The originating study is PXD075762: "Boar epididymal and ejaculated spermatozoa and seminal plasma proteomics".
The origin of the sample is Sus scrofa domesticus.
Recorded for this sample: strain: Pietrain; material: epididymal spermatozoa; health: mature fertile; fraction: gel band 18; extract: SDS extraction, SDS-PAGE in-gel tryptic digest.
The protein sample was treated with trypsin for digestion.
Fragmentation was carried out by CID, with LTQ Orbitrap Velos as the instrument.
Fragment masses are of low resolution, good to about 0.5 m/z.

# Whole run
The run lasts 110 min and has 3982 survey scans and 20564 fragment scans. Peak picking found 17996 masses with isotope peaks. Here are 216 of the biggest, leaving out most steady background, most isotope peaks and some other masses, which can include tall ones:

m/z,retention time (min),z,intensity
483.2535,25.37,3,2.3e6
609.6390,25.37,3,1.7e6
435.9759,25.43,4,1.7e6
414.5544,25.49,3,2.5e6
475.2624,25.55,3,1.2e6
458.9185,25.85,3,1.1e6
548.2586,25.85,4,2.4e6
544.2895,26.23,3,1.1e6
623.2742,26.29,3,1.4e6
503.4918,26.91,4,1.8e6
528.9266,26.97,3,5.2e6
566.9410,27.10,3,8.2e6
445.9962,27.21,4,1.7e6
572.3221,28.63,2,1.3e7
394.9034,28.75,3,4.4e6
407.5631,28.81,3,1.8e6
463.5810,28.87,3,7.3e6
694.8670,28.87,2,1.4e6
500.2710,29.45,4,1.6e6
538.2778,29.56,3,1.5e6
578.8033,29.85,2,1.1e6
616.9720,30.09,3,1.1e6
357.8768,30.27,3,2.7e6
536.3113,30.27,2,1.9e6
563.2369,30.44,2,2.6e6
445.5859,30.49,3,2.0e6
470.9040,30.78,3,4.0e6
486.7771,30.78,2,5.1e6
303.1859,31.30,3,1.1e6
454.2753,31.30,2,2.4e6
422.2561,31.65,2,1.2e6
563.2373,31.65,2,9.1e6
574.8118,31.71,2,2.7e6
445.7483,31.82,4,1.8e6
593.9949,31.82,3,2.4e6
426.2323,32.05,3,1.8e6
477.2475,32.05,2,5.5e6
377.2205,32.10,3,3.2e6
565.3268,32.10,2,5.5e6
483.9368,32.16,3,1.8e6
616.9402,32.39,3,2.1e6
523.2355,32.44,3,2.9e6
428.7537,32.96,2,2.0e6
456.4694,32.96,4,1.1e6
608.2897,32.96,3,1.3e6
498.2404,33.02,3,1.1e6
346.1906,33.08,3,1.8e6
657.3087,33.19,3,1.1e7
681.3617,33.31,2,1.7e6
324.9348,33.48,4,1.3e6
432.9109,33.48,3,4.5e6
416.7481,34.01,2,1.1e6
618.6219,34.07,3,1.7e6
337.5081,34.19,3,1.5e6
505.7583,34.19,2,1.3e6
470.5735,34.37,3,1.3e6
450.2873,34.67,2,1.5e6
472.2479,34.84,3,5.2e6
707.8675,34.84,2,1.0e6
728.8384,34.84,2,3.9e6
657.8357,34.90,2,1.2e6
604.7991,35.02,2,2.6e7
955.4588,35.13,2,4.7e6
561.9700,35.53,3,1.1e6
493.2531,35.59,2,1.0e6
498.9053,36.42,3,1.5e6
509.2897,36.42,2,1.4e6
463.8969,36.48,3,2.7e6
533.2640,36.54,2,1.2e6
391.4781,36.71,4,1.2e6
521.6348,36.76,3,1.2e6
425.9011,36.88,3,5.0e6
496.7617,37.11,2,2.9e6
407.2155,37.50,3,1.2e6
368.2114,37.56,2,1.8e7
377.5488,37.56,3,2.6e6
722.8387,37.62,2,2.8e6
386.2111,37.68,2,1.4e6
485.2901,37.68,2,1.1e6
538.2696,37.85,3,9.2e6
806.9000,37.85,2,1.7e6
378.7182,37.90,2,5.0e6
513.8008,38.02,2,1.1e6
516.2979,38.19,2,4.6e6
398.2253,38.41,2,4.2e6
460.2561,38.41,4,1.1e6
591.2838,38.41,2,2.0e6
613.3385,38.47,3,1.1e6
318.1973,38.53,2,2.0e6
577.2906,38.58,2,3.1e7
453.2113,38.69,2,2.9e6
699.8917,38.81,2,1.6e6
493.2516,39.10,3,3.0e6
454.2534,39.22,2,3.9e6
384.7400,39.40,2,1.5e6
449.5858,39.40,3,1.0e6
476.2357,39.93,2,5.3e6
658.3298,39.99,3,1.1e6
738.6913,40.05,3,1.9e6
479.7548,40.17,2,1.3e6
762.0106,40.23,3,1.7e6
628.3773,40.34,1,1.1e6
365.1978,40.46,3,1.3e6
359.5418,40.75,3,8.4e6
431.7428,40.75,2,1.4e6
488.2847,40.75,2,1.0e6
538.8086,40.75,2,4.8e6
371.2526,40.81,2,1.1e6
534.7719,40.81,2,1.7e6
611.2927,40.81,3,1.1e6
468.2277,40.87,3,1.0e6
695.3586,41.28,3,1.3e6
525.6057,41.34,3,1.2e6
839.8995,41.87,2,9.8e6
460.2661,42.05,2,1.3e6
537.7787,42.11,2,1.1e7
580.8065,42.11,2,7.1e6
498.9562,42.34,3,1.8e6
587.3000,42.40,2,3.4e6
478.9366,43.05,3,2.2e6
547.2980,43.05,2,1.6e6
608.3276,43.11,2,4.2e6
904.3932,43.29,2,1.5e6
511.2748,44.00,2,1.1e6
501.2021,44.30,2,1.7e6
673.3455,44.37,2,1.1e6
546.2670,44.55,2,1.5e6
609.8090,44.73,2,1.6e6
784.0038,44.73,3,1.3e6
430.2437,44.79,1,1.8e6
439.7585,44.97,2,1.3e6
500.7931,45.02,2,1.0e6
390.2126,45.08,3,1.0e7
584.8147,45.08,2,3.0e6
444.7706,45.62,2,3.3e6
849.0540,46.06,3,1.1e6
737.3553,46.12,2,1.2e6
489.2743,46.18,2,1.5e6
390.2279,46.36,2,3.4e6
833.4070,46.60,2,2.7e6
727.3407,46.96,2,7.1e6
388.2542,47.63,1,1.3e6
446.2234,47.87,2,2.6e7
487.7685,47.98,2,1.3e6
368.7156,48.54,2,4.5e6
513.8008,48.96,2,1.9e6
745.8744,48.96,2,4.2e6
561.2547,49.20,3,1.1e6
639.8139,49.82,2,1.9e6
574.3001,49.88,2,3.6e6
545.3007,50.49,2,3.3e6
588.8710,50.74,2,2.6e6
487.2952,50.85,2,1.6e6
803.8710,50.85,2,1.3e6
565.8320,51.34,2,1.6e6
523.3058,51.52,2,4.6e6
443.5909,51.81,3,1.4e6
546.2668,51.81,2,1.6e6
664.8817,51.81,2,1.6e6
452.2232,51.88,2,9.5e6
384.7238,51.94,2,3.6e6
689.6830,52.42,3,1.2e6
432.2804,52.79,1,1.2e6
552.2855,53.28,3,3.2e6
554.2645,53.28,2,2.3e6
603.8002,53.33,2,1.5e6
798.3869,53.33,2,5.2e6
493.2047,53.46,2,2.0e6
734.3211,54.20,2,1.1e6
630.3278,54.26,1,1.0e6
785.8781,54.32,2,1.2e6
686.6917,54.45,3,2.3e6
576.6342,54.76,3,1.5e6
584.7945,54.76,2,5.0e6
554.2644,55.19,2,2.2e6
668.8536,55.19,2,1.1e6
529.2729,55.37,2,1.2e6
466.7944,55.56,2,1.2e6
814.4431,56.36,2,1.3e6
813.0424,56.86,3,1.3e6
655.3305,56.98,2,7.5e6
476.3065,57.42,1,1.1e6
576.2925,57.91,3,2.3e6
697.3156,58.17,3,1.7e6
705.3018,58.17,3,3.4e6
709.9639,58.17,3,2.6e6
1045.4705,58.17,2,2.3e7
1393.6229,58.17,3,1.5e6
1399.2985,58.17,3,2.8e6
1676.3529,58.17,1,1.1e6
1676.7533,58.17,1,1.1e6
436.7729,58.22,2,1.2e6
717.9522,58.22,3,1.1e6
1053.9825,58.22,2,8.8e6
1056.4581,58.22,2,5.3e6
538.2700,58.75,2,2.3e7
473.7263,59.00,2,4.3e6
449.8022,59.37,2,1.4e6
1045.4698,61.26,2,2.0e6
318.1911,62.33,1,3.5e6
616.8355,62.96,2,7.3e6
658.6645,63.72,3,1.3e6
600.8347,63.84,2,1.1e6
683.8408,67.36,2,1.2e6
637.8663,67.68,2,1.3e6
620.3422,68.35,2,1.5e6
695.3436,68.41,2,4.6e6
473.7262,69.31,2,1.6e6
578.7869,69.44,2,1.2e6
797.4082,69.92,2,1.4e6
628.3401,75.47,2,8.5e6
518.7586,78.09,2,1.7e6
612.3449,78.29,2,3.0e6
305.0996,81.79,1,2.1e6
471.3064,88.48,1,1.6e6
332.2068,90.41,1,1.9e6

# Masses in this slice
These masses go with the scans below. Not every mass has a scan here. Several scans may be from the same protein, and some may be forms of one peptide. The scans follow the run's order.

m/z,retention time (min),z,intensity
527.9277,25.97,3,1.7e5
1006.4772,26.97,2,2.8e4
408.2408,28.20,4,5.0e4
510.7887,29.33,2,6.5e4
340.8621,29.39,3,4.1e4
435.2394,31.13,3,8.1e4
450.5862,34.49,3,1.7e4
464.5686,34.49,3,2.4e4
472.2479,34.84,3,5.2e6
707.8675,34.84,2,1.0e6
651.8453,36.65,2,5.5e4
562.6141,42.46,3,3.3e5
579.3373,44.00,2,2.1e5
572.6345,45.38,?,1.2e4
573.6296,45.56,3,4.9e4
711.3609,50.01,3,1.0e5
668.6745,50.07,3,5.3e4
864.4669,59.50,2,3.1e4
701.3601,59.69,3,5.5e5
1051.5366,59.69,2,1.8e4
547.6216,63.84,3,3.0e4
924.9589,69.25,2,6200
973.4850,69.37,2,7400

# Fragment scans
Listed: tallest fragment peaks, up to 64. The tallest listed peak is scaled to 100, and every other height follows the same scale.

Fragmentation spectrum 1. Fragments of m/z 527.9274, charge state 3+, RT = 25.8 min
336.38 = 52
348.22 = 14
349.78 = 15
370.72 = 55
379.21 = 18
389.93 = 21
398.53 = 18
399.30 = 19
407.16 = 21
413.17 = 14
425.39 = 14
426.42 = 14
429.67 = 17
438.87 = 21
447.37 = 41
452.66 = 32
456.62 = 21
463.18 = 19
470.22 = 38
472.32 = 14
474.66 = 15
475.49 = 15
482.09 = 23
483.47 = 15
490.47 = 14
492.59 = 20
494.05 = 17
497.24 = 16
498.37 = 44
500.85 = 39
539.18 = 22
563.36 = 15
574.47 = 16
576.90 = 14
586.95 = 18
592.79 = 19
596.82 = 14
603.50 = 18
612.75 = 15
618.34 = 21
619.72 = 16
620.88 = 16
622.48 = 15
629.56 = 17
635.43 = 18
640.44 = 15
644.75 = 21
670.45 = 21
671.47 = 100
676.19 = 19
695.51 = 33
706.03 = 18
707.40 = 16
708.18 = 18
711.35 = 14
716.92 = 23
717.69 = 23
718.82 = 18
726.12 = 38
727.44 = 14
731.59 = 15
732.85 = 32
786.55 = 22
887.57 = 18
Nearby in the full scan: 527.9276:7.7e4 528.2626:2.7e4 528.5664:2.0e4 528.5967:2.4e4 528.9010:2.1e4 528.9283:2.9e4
Labelled peaks: y6 at 671.47; y6^2 at 336.38; b8-18^2 at 447.37; b4 at 470.22; b6 at 695.51; y7 at 786.55; b11^2 at 618.34; y8 at 887.57; y5 at 574.47; y4 at 475.49
Top hit: AHTC[Carbamidomethyl]PQTDPVQSLK
Reliability: 99%
Source protein: Sperm acrosome developmental regulator (LOC100514038, A0A4X1UB69)

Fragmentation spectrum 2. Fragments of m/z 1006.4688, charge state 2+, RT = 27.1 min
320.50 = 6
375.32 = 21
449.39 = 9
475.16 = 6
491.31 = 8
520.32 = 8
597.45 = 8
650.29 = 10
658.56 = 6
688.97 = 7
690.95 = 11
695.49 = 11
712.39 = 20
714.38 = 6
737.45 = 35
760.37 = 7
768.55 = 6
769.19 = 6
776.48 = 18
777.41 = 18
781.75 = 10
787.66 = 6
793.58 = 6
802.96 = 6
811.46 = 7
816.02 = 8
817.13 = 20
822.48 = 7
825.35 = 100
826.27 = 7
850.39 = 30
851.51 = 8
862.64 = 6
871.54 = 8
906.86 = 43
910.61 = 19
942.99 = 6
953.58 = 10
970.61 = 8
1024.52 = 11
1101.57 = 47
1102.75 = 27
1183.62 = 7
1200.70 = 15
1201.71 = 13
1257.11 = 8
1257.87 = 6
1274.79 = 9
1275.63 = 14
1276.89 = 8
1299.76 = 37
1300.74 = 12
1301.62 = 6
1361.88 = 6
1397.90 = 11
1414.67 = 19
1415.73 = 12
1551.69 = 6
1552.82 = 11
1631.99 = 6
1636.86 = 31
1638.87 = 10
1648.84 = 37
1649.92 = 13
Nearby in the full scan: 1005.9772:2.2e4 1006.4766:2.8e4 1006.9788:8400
Labelled peaks: y14^2 at 825.35; y9 at 1101.57; y15^2 at 906.86; y14 at 1648.84; y11 at 1299.76; y6 at 737.45; b14 at 1636.86; y7 at 850.39; y9 iso1 at 1102.75; y3 at 375.32; b6 at 712.39; y12 at 1414.67; b8 at 910.61; y13^2 at 776.48; y10 at 1200.70; y10 iso1 at 1201.71; y14 iso1 at 1649.92; y12 iso1 at 1415.73; y11 iso1 at 1300.74; b6-17 at 695.49; b9 at 1024.52; y5 at 650.29; b11 at 1274.79; b5 at 597.45; y14-18^2 at 816.02; y7 iso1 at 851.51; b7 at 811.46; y10-17 at 1183.62; b12 at 1361.88; y13 at 1551.69; y14-17 at 1631.99; b7-18 at 793.58
Top hit: AKYPHDVVNHLSC[Carbamidomethyl]DEAR picked at isotope +1
Reliability: 85%
Source protein: Sperm acrosome associated 9 (A0A4X1T5H9)

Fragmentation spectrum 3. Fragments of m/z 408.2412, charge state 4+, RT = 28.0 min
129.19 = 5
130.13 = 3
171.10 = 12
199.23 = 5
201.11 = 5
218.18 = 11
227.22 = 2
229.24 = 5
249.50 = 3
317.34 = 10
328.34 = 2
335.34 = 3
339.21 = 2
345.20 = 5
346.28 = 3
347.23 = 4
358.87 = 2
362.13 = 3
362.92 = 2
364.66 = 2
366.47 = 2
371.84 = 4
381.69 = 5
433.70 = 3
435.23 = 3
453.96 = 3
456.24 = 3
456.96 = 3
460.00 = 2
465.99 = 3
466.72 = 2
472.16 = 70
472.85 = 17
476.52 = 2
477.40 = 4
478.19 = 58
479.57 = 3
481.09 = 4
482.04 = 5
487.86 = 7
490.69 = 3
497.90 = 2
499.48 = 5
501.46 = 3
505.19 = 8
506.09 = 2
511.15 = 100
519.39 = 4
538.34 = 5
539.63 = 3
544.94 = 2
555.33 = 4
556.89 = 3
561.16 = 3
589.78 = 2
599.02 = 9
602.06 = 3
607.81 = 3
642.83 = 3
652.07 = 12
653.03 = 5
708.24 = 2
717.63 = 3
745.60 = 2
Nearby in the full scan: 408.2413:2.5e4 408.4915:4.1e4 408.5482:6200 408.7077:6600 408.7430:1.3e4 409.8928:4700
Labelled peaks: y14^3 at 511.15; y13^3 at 478.19; y12^2 at 652.07; a2 at 171.10; y2 at 218.18; y6^2 at 317.34; b2 at 199.23; y3 at 347.23; b3 at 328.34
Top hit: VVETLKVVEASKEAK
Reliability: 99%
Source protein: Sperm acrosome developmental regulator (LOC100514038, A0A4X1UB69)

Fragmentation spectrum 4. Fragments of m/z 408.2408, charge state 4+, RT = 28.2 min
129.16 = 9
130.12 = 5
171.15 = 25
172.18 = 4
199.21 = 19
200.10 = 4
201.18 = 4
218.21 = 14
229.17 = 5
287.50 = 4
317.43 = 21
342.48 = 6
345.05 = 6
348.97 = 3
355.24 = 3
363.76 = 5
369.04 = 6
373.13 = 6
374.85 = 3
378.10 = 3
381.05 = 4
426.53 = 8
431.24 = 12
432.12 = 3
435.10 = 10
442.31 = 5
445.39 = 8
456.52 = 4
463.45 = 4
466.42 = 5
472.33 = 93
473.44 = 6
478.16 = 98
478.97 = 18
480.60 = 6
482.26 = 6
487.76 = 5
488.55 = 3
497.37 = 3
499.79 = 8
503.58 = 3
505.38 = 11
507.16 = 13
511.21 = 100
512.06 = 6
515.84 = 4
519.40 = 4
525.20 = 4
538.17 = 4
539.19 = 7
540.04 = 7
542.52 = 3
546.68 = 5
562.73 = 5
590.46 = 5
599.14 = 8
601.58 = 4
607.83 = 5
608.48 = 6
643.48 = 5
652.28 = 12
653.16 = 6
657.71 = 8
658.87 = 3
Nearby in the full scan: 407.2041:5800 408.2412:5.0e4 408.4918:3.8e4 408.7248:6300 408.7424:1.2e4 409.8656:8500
The same precursor as scan 3 and at about the same time. Recurring here: that scan's b2, y2, y6^2, y13^3 and y14^3.
Labelled peaks: y14^3 at 511.21; y13^3 at 478.16; a2 at 171.15; y6^2 at 317.43; b2 at 199.21; y2 at 218.21; y8^2 at 431.24; y12^2 or b6-18 at 652.28; b8^2 or y12^3 at 435.10; y1-18 at 129.16
Top hit: VVETLKVVEASKEAK
Reliability: 99%
Source protein: Sperm acrosome developmental regulator (LOC100514038, A0A4X1UB69)

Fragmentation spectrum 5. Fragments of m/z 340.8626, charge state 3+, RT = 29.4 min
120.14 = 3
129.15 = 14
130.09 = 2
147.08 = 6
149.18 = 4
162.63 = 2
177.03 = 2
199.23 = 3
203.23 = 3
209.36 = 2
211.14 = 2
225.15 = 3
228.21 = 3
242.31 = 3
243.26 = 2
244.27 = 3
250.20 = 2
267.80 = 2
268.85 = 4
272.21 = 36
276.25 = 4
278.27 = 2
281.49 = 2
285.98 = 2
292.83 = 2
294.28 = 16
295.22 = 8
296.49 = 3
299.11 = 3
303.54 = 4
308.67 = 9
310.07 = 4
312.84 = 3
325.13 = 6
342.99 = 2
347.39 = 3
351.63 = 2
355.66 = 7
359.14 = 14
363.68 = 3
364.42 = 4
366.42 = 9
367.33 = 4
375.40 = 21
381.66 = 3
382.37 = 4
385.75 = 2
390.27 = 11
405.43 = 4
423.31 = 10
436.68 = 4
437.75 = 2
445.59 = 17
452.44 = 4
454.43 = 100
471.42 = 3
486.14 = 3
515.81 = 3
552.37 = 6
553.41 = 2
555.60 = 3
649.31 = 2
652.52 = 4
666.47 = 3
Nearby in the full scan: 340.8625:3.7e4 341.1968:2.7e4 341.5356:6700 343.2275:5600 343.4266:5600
Labelled peaks: y7^2 at 454.43; y2 at 294.28; y1-18 at 129.15; y6^2 at 390.27; y3 at 423.31; y4 at 552.37; b2 at 242.31; imm(F) at 120.14; y5 at 666.47; y4 iso1 at 553.41
Top hit: IKINEEFK
Reliability: 99%
Source protein: Complex III assembly factor LYRM7 (LYRM7, A0A4X1UM46)

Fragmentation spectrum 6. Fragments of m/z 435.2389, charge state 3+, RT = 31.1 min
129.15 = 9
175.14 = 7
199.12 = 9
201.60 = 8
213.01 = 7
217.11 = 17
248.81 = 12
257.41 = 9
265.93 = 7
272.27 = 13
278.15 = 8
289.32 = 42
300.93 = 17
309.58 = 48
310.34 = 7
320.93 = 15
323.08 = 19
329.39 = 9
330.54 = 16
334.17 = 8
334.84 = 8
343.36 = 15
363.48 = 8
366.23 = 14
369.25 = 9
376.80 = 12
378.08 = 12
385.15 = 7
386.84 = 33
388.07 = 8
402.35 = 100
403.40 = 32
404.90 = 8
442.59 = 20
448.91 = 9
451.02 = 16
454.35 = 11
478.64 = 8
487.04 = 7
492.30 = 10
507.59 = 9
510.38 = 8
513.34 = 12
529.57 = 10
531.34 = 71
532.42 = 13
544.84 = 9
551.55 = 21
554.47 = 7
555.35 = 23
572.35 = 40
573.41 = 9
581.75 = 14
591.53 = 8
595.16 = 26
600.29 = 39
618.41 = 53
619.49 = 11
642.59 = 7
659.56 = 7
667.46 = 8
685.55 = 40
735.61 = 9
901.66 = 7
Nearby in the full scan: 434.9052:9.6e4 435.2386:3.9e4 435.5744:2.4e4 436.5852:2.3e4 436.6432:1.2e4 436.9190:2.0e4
Labelled peaks: y3 at 402.35; y4 at 531.34; y5 at 618.41; y5^2 at 309.58; y2 at 289.32; b6 at 685.55; b5 at 572.35; b7^2 at 386.84; y3 iso1 at 403.40; y10^2 at 595.16; y9^2 at 551.55; y5-18^2 at 300.93; b6^2 at 343.36; y6^2 at 366.23; y4 iso1 at 532.42; y2-17 at 272.27; y4-18 at 513.34; y5 iso1 at 619.49; b5 iso1 at 573.41; b6-18 at 667.46; y1 at 175.14; b8 at 901.66; b5-18 at 554.47
Top hit: NSKIEISELNR picked at isotope +1
Reliability: 90%
Also possible: LC[Carbamidomethyl]KEIEKDLR [5%]
More than one sequence is compatible with the scan.
Source protein: Keratin, type II cytoskeletal 1 (KRT1, P04264, Homo sapiens) (or a close relative), a common contaminant

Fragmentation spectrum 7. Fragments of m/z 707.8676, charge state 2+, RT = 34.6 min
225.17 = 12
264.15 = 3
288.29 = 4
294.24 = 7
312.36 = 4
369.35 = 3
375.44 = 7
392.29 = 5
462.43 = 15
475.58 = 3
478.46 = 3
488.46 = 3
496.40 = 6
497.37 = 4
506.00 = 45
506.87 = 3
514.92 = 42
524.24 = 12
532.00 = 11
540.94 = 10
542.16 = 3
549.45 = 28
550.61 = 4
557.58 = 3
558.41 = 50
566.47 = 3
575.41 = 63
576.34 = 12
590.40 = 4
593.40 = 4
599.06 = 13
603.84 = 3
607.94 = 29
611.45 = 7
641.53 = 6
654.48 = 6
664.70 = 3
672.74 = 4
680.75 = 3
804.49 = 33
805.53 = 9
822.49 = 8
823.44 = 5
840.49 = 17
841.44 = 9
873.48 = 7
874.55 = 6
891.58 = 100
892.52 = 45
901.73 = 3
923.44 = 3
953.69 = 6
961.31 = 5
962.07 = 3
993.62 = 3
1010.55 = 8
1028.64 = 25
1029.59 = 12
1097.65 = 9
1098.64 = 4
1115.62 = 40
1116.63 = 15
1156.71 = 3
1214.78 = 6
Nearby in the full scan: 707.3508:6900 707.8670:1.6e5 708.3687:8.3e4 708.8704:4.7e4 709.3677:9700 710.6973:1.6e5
Labelled peaks: y8 at 891.58; y5 at 575.41; y10^2 or y5-17 at 558.41; y9-18^2 at 506.00; y8 iso1 at 892.52; y9^2 at 514.92; y10 at 1115.62; y7 at 804.49; y11^2 at 607.94; y10-18^2 at 549.45; y9 at 1028.64; b8 at 840.49; y4 at 462.43; y10 iso1 at 1116.63; y11-18^2 at 599.06; b5 at 524.24; y5 iso1 at 576.34; y9 iso1 at 1029.59; y7 iso1 at 805.53; y10-18 at 1097.65; b8 iso1 at 841.44; b8-18 at 822.49; y9-18 at 1010.55; y3 at 375.44; b6 at 611.45; y8-18 at 873.48; y11 at 1214.78; b9 at 953.69; a5 at 496.40; y2 at 288.29; b6-18 at 593.40; b4-18 at 369.35
Top hit: SLVSHSNDLSSLR
Reliability: 99%
Source protein: Sperm acrosome associated 9 (A0A4X1T5H9)

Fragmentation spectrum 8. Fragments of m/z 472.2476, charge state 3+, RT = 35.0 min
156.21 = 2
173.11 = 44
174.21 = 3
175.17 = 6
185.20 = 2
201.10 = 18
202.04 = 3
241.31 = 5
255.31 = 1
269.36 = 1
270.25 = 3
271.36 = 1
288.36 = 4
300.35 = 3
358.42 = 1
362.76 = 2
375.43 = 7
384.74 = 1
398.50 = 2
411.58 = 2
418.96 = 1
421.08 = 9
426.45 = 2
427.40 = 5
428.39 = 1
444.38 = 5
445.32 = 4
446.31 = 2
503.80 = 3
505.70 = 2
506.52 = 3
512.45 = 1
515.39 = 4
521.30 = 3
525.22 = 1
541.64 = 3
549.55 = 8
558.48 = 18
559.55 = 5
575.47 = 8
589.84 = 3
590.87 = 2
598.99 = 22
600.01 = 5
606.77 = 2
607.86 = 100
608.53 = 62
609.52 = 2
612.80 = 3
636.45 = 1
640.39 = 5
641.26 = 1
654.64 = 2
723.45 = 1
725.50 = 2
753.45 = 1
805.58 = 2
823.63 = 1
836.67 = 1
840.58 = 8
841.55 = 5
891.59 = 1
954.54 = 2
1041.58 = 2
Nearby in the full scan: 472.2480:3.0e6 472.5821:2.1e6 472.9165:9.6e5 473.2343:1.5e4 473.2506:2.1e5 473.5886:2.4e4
The same neutral mass as scan 7, at another charge and at about the same time. Recurring here: scan 7's b8, y2, y3, y5 and y11^2.
Labelled peaks: y11^2 at 607.86; a2 at 173.11; y11-18^2 at 598.99; b2 at 201.10; y10^2 or y5-17 at 558.48; b8^2 at 421.08; b8 at 840.58; y5 at 575.47; y10-18^2 at 549.55; y3 at 375.43; y1 at 175.17; b8 iso1 at 841.55; y4-18 at 444.38; y2 at 288.36; b3 at 300.35; y2-18 at 270.25; b7 at 725.50
Top hit: SLVSHSNDLSSLR
Reliability: 99%
Source protein: Sperm acrosome associated 9 (A0A4X1T5H9)

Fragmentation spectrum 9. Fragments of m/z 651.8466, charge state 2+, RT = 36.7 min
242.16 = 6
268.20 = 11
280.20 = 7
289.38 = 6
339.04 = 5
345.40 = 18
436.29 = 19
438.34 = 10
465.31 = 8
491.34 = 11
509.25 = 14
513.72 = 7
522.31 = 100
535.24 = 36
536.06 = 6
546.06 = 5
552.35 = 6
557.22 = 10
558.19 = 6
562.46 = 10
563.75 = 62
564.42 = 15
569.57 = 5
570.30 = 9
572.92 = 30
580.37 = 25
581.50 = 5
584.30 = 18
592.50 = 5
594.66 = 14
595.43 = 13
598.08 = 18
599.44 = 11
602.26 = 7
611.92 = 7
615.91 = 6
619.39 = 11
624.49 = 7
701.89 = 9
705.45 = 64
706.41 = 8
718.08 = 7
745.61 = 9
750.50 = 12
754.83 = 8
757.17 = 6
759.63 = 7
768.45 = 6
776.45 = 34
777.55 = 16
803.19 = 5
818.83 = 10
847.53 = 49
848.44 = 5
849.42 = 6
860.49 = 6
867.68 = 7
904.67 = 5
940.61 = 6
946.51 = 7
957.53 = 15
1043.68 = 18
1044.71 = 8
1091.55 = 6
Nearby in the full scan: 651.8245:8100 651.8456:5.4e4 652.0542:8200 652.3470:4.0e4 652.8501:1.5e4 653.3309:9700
Labelled peaks: y10^2 at 522.31; y6 at 705.45; y8 at 847.53; y4 at 535.24; y7 at 776.45; y11^2 at 572.92; b7-18 at 580.37; y3 at 436.29; y10 at 1043.68; y7 iso1 at 777.55; b6-18 at 509.25; b9-18 at 750.50; b5-18 at 438.34; y6 iso1 at 706.41; y10 iso1 at 1044.71; b10 at 867.68; y9 at 946.51; b9 at 768.45; y4 iso1 at 536.06; b3-18 at 242.16; b7-18 iso1 at 581.50; y8 iso1 at 848.44
Top hit: GTTPVAAGLVM[Oxidation]NR
Reliability: 99%
Source protein: Serine hydrolase like 2 (SERHL2, A0A4X1W3U6)

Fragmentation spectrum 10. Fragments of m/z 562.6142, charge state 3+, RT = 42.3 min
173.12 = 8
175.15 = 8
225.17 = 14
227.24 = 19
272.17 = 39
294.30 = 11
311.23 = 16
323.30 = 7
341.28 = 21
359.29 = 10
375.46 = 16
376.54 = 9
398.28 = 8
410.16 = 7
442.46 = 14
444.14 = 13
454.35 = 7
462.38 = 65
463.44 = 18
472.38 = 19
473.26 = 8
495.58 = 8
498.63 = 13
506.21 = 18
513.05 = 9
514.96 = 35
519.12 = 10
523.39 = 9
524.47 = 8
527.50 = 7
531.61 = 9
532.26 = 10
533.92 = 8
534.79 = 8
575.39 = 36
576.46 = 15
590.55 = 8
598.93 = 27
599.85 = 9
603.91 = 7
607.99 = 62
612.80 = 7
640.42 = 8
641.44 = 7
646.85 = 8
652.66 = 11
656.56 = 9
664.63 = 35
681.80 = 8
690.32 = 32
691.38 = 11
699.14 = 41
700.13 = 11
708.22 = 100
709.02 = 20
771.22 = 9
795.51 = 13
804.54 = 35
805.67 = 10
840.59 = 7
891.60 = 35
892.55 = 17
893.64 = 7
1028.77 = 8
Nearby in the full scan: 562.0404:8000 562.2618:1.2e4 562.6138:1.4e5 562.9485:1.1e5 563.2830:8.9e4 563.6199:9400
Against scan 8, this peptide measures about 271.10 Da heavier. Recurring here: scan 8's y1, y3, y5 and y11^2.
Labelled peaks: y13^2 at 708.22; y4 at 462.38; y11^2 at 607.99; b2 at 272.17; y5 at 575.39; y7 at 804.54; y8 at 891.60; y12^2 at 664.63; y9^2 at 514.96; y6 at 690.32; y11-18^2 at 598.93; b3-18 at 341.28; b4 or y13^3 at 472.38; y4 iso1 at 463.44; y8 iso1 at 892.55; y3 at 375.46; y5 iso1 at 576.46; b7 at 795.51; y6 iso1 at 691.38; b3 at 359.29; y7 iso1 at 805.67; b12^2 at 656.56; y1 at 175.15; b6-18 at 640.42; b7^2 at 398.28; b11^2 at 612.80; b4-18 at 454.35; b11-18^2 at 603.91
Top hit: C[Pyro-carbamidomethyl]KSLVSHSNDLSSLR
Reliability: 75%
Source protein: Sperm acrosome associated 9 (A0A4X1T5H9), if the peptide is right

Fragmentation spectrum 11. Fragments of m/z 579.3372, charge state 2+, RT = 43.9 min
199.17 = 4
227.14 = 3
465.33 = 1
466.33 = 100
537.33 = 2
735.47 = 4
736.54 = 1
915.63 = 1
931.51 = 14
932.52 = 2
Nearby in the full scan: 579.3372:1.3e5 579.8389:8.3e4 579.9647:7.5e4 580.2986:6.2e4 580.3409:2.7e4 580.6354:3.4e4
Labelled peaks: y8^2 at 466.33; y8 at 931.51; y6 at 735.47; a2 at 199.17; b2 at 227.14; b5 at 537.33; y8 iso1 at 932.52; y6 iso1 at 736.54
Top hit: IIPVNNNFVK
Reliability: 90%
Source protein: glycerol kinase (A0A8D1HHQ8)

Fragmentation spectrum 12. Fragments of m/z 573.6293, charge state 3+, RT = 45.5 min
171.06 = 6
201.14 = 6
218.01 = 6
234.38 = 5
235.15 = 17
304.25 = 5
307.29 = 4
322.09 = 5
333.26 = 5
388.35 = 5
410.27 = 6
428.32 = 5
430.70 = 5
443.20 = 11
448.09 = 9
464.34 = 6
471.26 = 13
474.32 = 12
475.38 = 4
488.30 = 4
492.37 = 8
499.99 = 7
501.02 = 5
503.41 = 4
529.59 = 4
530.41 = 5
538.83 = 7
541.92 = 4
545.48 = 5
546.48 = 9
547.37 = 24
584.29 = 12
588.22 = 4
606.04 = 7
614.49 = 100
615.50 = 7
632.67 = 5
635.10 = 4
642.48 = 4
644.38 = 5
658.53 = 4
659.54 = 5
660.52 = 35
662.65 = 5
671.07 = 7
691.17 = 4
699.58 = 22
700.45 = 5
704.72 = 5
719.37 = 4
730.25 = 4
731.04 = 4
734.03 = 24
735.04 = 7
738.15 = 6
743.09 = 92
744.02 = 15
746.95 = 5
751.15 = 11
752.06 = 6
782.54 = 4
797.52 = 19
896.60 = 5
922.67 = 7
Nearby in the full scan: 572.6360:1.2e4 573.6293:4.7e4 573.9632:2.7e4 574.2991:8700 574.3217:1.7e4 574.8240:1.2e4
Labelled peaks: y10^2 at 614.49; y13^2 at 743.09; y13-18^2 at 734.03; y12^2 or b13-18^2 at 699.58; b2 at 235.15; b5-18 at 474.32; y7-18^2 at 443.20; b5 at 492.37; y11^2 at 671.07; y2 at 304.25; y4 at 545.48; b3 at 322.09; b5-18 iso1 at 475.38
Top hit: SM[Oxidation]SGIPNLQETLKER
Reliability: 99%
Source protein: AAA+ ATPase domain-containing protein (A0A8D1PY09)

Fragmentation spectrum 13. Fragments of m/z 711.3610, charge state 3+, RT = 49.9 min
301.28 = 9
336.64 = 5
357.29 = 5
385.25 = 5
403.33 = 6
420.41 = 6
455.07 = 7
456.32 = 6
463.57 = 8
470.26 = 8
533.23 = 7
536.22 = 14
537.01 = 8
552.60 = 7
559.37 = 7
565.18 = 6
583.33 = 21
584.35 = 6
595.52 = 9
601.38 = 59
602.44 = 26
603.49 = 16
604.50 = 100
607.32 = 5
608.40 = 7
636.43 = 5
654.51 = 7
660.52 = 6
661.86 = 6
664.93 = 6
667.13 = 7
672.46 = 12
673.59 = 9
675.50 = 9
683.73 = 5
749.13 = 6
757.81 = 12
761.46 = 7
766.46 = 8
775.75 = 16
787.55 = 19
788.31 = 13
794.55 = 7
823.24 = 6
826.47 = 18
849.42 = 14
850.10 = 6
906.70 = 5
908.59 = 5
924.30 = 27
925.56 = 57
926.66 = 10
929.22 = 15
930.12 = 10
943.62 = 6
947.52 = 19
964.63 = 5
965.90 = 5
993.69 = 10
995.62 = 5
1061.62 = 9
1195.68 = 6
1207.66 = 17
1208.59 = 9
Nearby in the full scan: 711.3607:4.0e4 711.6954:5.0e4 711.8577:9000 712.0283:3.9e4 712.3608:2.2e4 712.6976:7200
Labelled peaks: y10^2 at 604.50; y5 at 601.38; b8 at 925.56; y5 iso1 at 602.44; b5 or y5-18 at 583.33; y7 at 787.55; y8 at 947.52; b7 at 826.47; y10 at 1207.66; y13^2 at 775.75; y6 at 672.46; b17^2 or y17-18^2 at 993.69; b8 iso1 at 926.66; y5^2 at 301.28; y10-18^2 at 595.52; y10 iso1 at 1208.59; b8^2 at 463.57; b4 at 470.26; y3 at 403.33; y3-18 at 385.25; b8-17 at 908.59; b3 at 357.29
Top hit: KDLLIENVPYC[Carbamidomethyl]DAPTQKQ
Reliability: 99%
Source protein: Complex III assembly factor LYRM7 (LYRM7, A0A4X1UM46)

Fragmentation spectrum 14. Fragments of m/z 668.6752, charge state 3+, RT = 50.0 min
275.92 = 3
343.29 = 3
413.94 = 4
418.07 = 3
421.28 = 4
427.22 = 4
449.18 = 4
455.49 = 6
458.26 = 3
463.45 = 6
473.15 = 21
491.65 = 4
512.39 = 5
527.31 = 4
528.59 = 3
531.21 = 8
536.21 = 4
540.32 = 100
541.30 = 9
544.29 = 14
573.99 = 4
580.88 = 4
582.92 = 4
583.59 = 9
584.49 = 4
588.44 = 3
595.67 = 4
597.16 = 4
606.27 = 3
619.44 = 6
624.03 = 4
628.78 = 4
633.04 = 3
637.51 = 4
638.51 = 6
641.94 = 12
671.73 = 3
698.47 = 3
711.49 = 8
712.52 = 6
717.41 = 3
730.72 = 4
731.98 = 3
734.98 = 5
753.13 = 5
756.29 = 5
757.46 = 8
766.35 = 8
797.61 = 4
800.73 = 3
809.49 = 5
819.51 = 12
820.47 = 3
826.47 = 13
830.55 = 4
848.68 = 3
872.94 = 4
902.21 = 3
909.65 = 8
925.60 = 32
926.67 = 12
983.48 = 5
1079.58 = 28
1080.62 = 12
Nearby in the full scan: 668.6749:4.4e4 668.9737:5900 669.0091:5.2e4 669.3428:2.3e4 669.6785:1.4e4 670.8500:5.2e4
Relative to scan 13, this peptide measures about 128.06 Da lighter. Recurring here: scan 13's b7, b8 and b8^2. Shifted by that mass, divided by the ion's charge: that scan's y5 to 473.15 (y4 here), y6 to 544.29 (y5 here), y8 to 819.51 (y7 here), y10 to 1079.58 (y9 here), y10^2 to 540.32 (y9^2 here).
Labelled peaks: y9^2 at 540.32; b8 at 925.60; y9 at 1079.58; y4 at 473.15; y5 at 544.29; b7 at 826.47; y7 at 819.51; y9 iso1 at 1080.62; b8 iso1 at 926.67; b5 at 583.59; b13-18^2 at 757.46; y12^2 at 711.49; b8^2 at 463.45; b5 iso1 at 584.49; y7 iso1 at 820.47
Top hit: KDLLIENVPYC[Carbamidomethyl]DAPTQK
Reliability: 99%
Source protein: Complex III assembly factor LYRM7 (LYRM7, A0A4X1UM46)

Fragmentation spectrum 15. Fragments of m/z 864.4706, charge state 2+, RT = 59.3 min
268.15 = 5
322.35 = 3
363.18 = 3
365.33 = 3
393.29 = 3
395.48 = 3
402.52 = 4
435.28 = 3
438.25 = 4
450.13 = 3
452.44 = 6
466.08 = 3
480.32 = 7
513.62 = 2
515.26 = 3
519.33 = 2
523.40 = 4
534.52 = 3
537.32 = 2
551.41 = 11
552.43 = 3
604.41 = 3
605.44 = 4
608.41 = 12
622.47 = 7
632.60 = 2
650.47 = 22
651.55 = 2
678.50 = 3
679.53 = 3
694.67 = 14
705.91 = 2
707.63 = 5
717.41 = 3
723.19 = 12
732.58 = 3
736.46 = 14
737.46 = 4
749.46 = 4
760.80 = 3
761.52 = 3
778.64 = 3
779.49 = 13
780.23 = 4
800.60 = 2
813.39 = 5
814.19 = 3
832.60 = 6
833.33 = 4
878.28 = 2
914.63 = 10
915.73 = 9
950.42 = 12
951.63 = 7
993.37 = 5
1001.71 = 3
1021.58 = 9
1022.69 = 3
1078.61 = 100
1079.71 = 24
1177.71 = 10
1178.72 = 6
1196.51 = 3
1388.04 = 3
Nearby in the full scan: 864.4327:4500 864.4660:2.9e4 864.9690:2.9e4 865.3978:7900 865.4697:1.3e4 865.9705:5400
Labelled peaks: y11 at 1078.61; y11 iso1 at 1079.71; b7 at 650.47; y7 at 736.46; y14^2 at 694.67; y16^2 at 779.49; y15^2 at 723.19; y9 at 950.42; y6 at 608.41; y5 or b6 at 551.41; y12 or b13 at 1177.71; y10 at 1021.58; a7 at 622.47; b8 at 707.63; b5 at 438.25; y7 iso1 at 737.46; a6 at 523.40; y3 at 363.18; y10 iso1 at 1022.69; b9 at 778.64; b7 iso1 at 651.55; b7-18 at 632.60
Top hit: AVLGPLVGAVDQGTSSTR
Reliability: 99%
Source protein: glycerol kinase (A0A8D1HHQ8)

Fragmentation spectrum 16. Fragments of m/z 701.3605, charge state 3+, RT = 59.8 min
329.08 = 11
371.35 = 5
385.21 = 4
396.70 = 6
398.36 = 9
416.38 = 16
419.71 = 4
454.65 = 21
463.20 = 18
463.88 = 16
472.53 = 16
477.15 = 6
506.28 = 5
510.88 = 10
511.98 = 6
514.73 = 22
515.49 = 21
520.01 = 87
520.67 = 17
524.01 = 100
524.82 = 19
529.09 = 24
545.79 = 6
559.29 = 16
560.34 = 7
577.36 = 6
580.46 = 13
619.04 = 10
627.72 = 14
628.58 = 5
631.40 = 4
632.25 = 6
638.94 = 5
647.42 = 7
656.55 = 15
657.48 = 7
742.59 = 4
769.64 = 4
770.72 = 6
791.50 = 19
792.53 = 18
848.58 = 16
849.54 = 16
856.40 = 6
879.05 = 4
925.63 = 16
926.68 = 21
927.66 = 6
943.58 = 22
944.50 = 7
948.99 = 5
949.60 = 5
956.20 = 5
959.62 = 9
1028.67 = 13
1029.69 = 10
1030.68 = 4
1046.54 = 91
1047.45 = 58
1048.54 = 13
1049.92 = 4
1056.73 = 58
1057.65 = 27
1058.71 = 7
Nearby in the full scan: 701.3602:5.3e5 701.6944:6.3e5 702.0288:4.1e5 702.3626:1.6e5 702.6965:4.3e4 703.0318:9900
Labelled peaks: y10^2 at 524.01; y10 at 1046.54; b10-18^2 at 520.01; y10 iso1 at 1047.45; b10 at 1056.73; b10 iso1 at 1057.65; b10^2 at 529.09; b9 at 943.58; b9-17 at 926.68; y7 at 791.50; y8 at 848.58; b5 at 559.29; y4 at 416.38; b9^2 at 472.53; b6 or b13^2 at 656.55; y11^2 at 580.46; b6^2 or y3 at 329.08; b12-18^2 at 619.04; y4-18 at 398.36; b5 iso1 at 560.34; b9 iso1 at 944.50; b9-17 iso1 at 927.66; b11^2 at 577.36; y9 at 949.60; b7 at 769.64
Top hit: RPSAFPLSSLPTGPYDSPGR
Reliability: 99%
Source protein: Uncharacterized protein (A0A8D1L8S2)

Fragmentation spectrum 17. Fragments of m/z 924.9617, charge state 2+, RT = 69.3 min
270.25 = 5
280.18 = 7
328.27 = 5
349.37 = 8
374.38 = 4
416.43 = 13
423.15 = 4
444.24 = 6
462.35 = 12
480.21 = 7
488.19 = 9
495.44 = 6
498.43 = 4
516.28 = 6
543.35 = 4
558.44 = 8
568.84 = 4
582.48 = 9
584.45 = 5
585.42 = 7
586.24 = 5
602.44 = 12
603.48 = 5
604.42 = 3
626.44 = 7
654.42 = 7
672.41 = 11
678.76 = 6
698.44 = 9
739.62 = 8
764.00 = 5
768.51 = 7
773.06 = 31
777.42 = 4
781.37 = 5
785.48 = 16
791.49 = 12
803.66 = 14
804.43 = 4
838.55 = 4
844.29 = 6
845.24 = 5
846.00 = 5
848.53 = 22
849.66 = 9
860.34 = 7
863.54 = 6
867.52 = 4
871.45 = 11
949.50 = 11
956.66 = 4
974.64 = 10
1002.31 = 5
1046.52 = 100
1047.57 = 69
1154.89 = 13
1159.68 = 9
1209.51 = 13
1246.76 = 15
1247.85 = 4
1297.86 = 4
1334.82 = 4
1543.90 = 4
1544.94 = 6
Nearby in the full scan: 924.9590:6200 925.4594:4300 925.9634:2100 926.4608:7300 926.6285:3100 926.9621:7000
Relative to scan 16, this peptide measures about 253.15 Da lighter. Recurring here: scan 16's y4, y7, y8, y9 and y10. Moved by the same mass: that scan's b7 to 516.28 (b5 here), b10 to 803.66 (b8 here).
Labelled peaks: y10 at 1046.52; y10 iso1 at 1047.57; y8 at 848.53; b8-18 at 785.48; y12 at 1246.76; b8 at 803.66; y4 at 416.43; y7 at 791.49; y9 at 949.50; b7-18 at 672.41; y11 at 1159.68; y8 iso1 at 849.66; b6-18 at 585.42; b5 at 516.28; y16^2 at 846.00; b5-18 at 498.43; y15 at 1543.90; y12 iso1 at 1247.85
Top hit: SAFPLSSLPTGPYDSPGR
Reliability: 99%
Source protein: Uncharacterized protein (A0A8D1L8S2)

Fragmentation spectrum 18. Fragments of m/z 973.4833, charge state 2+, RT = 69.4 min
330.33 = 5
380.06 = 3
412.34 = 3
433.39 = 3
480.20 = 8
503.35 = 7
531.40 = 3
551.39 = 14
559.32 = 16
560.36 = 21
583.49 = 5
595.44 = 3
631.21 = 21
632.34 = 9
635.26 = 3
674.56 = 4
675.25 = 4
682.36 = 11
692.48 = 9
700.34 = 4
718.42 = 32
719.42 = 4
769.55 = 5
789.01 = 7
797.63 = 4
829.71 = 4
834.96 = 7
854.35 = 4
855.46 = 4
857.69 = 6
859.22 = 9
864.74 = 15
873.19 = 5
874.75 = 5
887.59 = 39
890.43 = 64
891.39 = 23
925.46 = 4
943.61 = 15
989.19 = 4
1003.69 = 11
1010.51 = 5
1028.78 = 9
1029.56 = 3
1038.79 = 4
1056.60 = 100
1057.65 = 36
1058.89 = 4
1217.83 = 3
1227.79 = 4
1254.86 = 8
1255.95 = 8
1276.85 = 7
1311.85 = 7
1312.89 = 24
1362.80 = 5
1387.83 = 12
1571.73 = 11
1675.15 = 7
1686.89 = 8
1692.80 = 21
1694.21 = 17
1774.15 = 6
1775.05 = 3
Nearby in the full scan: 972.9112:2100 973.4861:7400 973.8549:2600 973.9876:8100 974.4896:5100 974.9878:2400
Compared with scan 16, the neutral mass is about 156.11 Da lighter. Shared peaks include that scan's b5, b7, b9 and b10. Moved by the same mass: that scan's y7 to 635.26 (y6 here), y8 to 692.48 (y7 here), y10 to 890.43 (y9 here).
Labelled peaks: b10 at 1056.60; y9 at 890.43; b17^2 at 887.59; b10 iso1 at 1057.65; y9 iso1 at 891.39; y17 at 1692.80; b5 at 559.32; b9 at 943.61; y14 at 1387.83; y10 at 1003.69; b15 at 1571.73; y7 at 692.48; b16 at 1686.89; b12 at 1254.86; b13 at 1311.85; b17 at 1774.15; b7 at 769.55; b9-18 at 925.46; b10-18 at 1038.79; y6 at 635.26; b4 at 412.34; b17 iso1 at 1775.05; a5 at 531.40
Top hit: RPSAFPLSSLPTGPYDSPG
Reliability: 99%
Source protein: Uncharacterized protein (A0A8D1L8S2)

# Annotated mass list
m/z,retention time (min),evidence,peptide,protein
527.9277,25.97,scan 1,AHTC[Carbamidomethyl]PQTDPVQSLK,Sperm acrosome developmental regulator (A0A4X1UB69)
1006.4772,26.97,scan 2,AKYPHDVVNHLSC[Carbamidomethyl]DEAR picked at isotope +1,Sperm acrosome associated 9 (A0A4X1T5H9)
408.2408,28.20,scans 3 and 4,VVETLKVVEASKEAK,Sperm acrosome developmental regulator (A0A4X1UB69)
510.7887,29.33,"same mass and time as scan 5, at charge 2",IKINEEFK,LYRM7
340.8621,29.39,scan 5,IKINEEFK,LYRM7
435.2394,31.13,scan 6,NSKIEISELNR picked at isotope +1,"KRT1 of Homo sapiens (or a close relative), a contaminant"
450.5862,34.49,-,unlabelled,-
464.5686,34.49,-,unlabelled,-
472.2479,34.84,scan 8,SLVSHSNDLSSLR,Sperm acrosome associated 9 (A0A4X1T5H9)
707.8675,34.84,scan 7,SLVSHSNDLSSLR,Sperm acrosome associated 9 (A0A4X1T5H9)
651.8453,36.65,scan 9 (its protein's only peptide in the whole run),GTTPVAAGLVM[Oxidation]NR,SERHL2 (rests on one peptide)
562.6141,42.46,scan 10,C[Pyro-carbamidomethyl]KSLVSHSNDLSSLR (uncertain),"Sperm acrosome associated 9 (A0A4X1T5H9), if the peptide is right"
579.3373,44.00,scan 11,IIPVNNNFVK,glycerol kinase (A0A8D1HHQ8)
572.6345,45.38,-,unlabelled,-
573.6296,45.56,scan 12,SM[Oxidation]SGIPNLQETLKER,AAA+ ATPase domain-containing protein (A0A8D1PY09)
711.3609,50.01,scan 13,KDLLIENVPYC[Carbamidomethyl]DAPTQKQ,LYRM7
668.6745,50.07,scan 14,KDLLIENVPYC[Carbamidomethyl]DAPTQK,LYRM7
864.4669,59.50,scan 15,AVLGPLVGAVDQGTSSTR,glycerol kinase (A0A8D1HHQ8)
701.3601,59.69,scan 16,RPSAFPLSSLPTGPYDSPGR,Uncharacterized protein (A0A8D1L8S2)
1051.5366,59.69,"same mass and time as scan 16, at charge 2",RPSAFPLSSLPTGPYDSPGR,Uncharacterized protein (A0A8D1L8S2)
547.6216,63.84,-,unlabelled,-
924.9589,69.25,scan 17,SAFPLSSLPTGPYDSPGR,Uncharacterized protein (A0A8D1L8S2)
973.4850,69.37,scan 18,RPSAFPLSSLPTGPYDSPG,Uncharacterized protein (A0A8D1L8S2)

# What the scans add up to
- Scans 1, 3 and 4: 2 peptides of Sperm acrosome developmental regulator (LOC100514038, A0A4X1UB69). These scans cover residues 352-366 and 487-500 of its 507 residues.
- Scans 2, 7 and 8: 2 peptides of Sperm acrosome associated 9 (A0A4X1T5H9). These scans cover residues 104-133 of its 223 residues. Scan 10 may belong here too.
- Scans 5, 13 and 14: 3 peptides of Complex III assembly factor LYRM7 (LYRM7, A0A4X1UM46). These scans cover residues 34-41 and 87-104 of its 104 residues.
- Scans 11 and 15: 2 peptides of glycerol kinase (A0A8D1HHQ8). These scans cover residues 7-24 and 129-138 of its 526 residues.
- Scans 16, 17 and 18: 3 peptides of Uncharacterized protein (A0A8D1L8S2). These scans cover residues 259-278 of its 286 residues.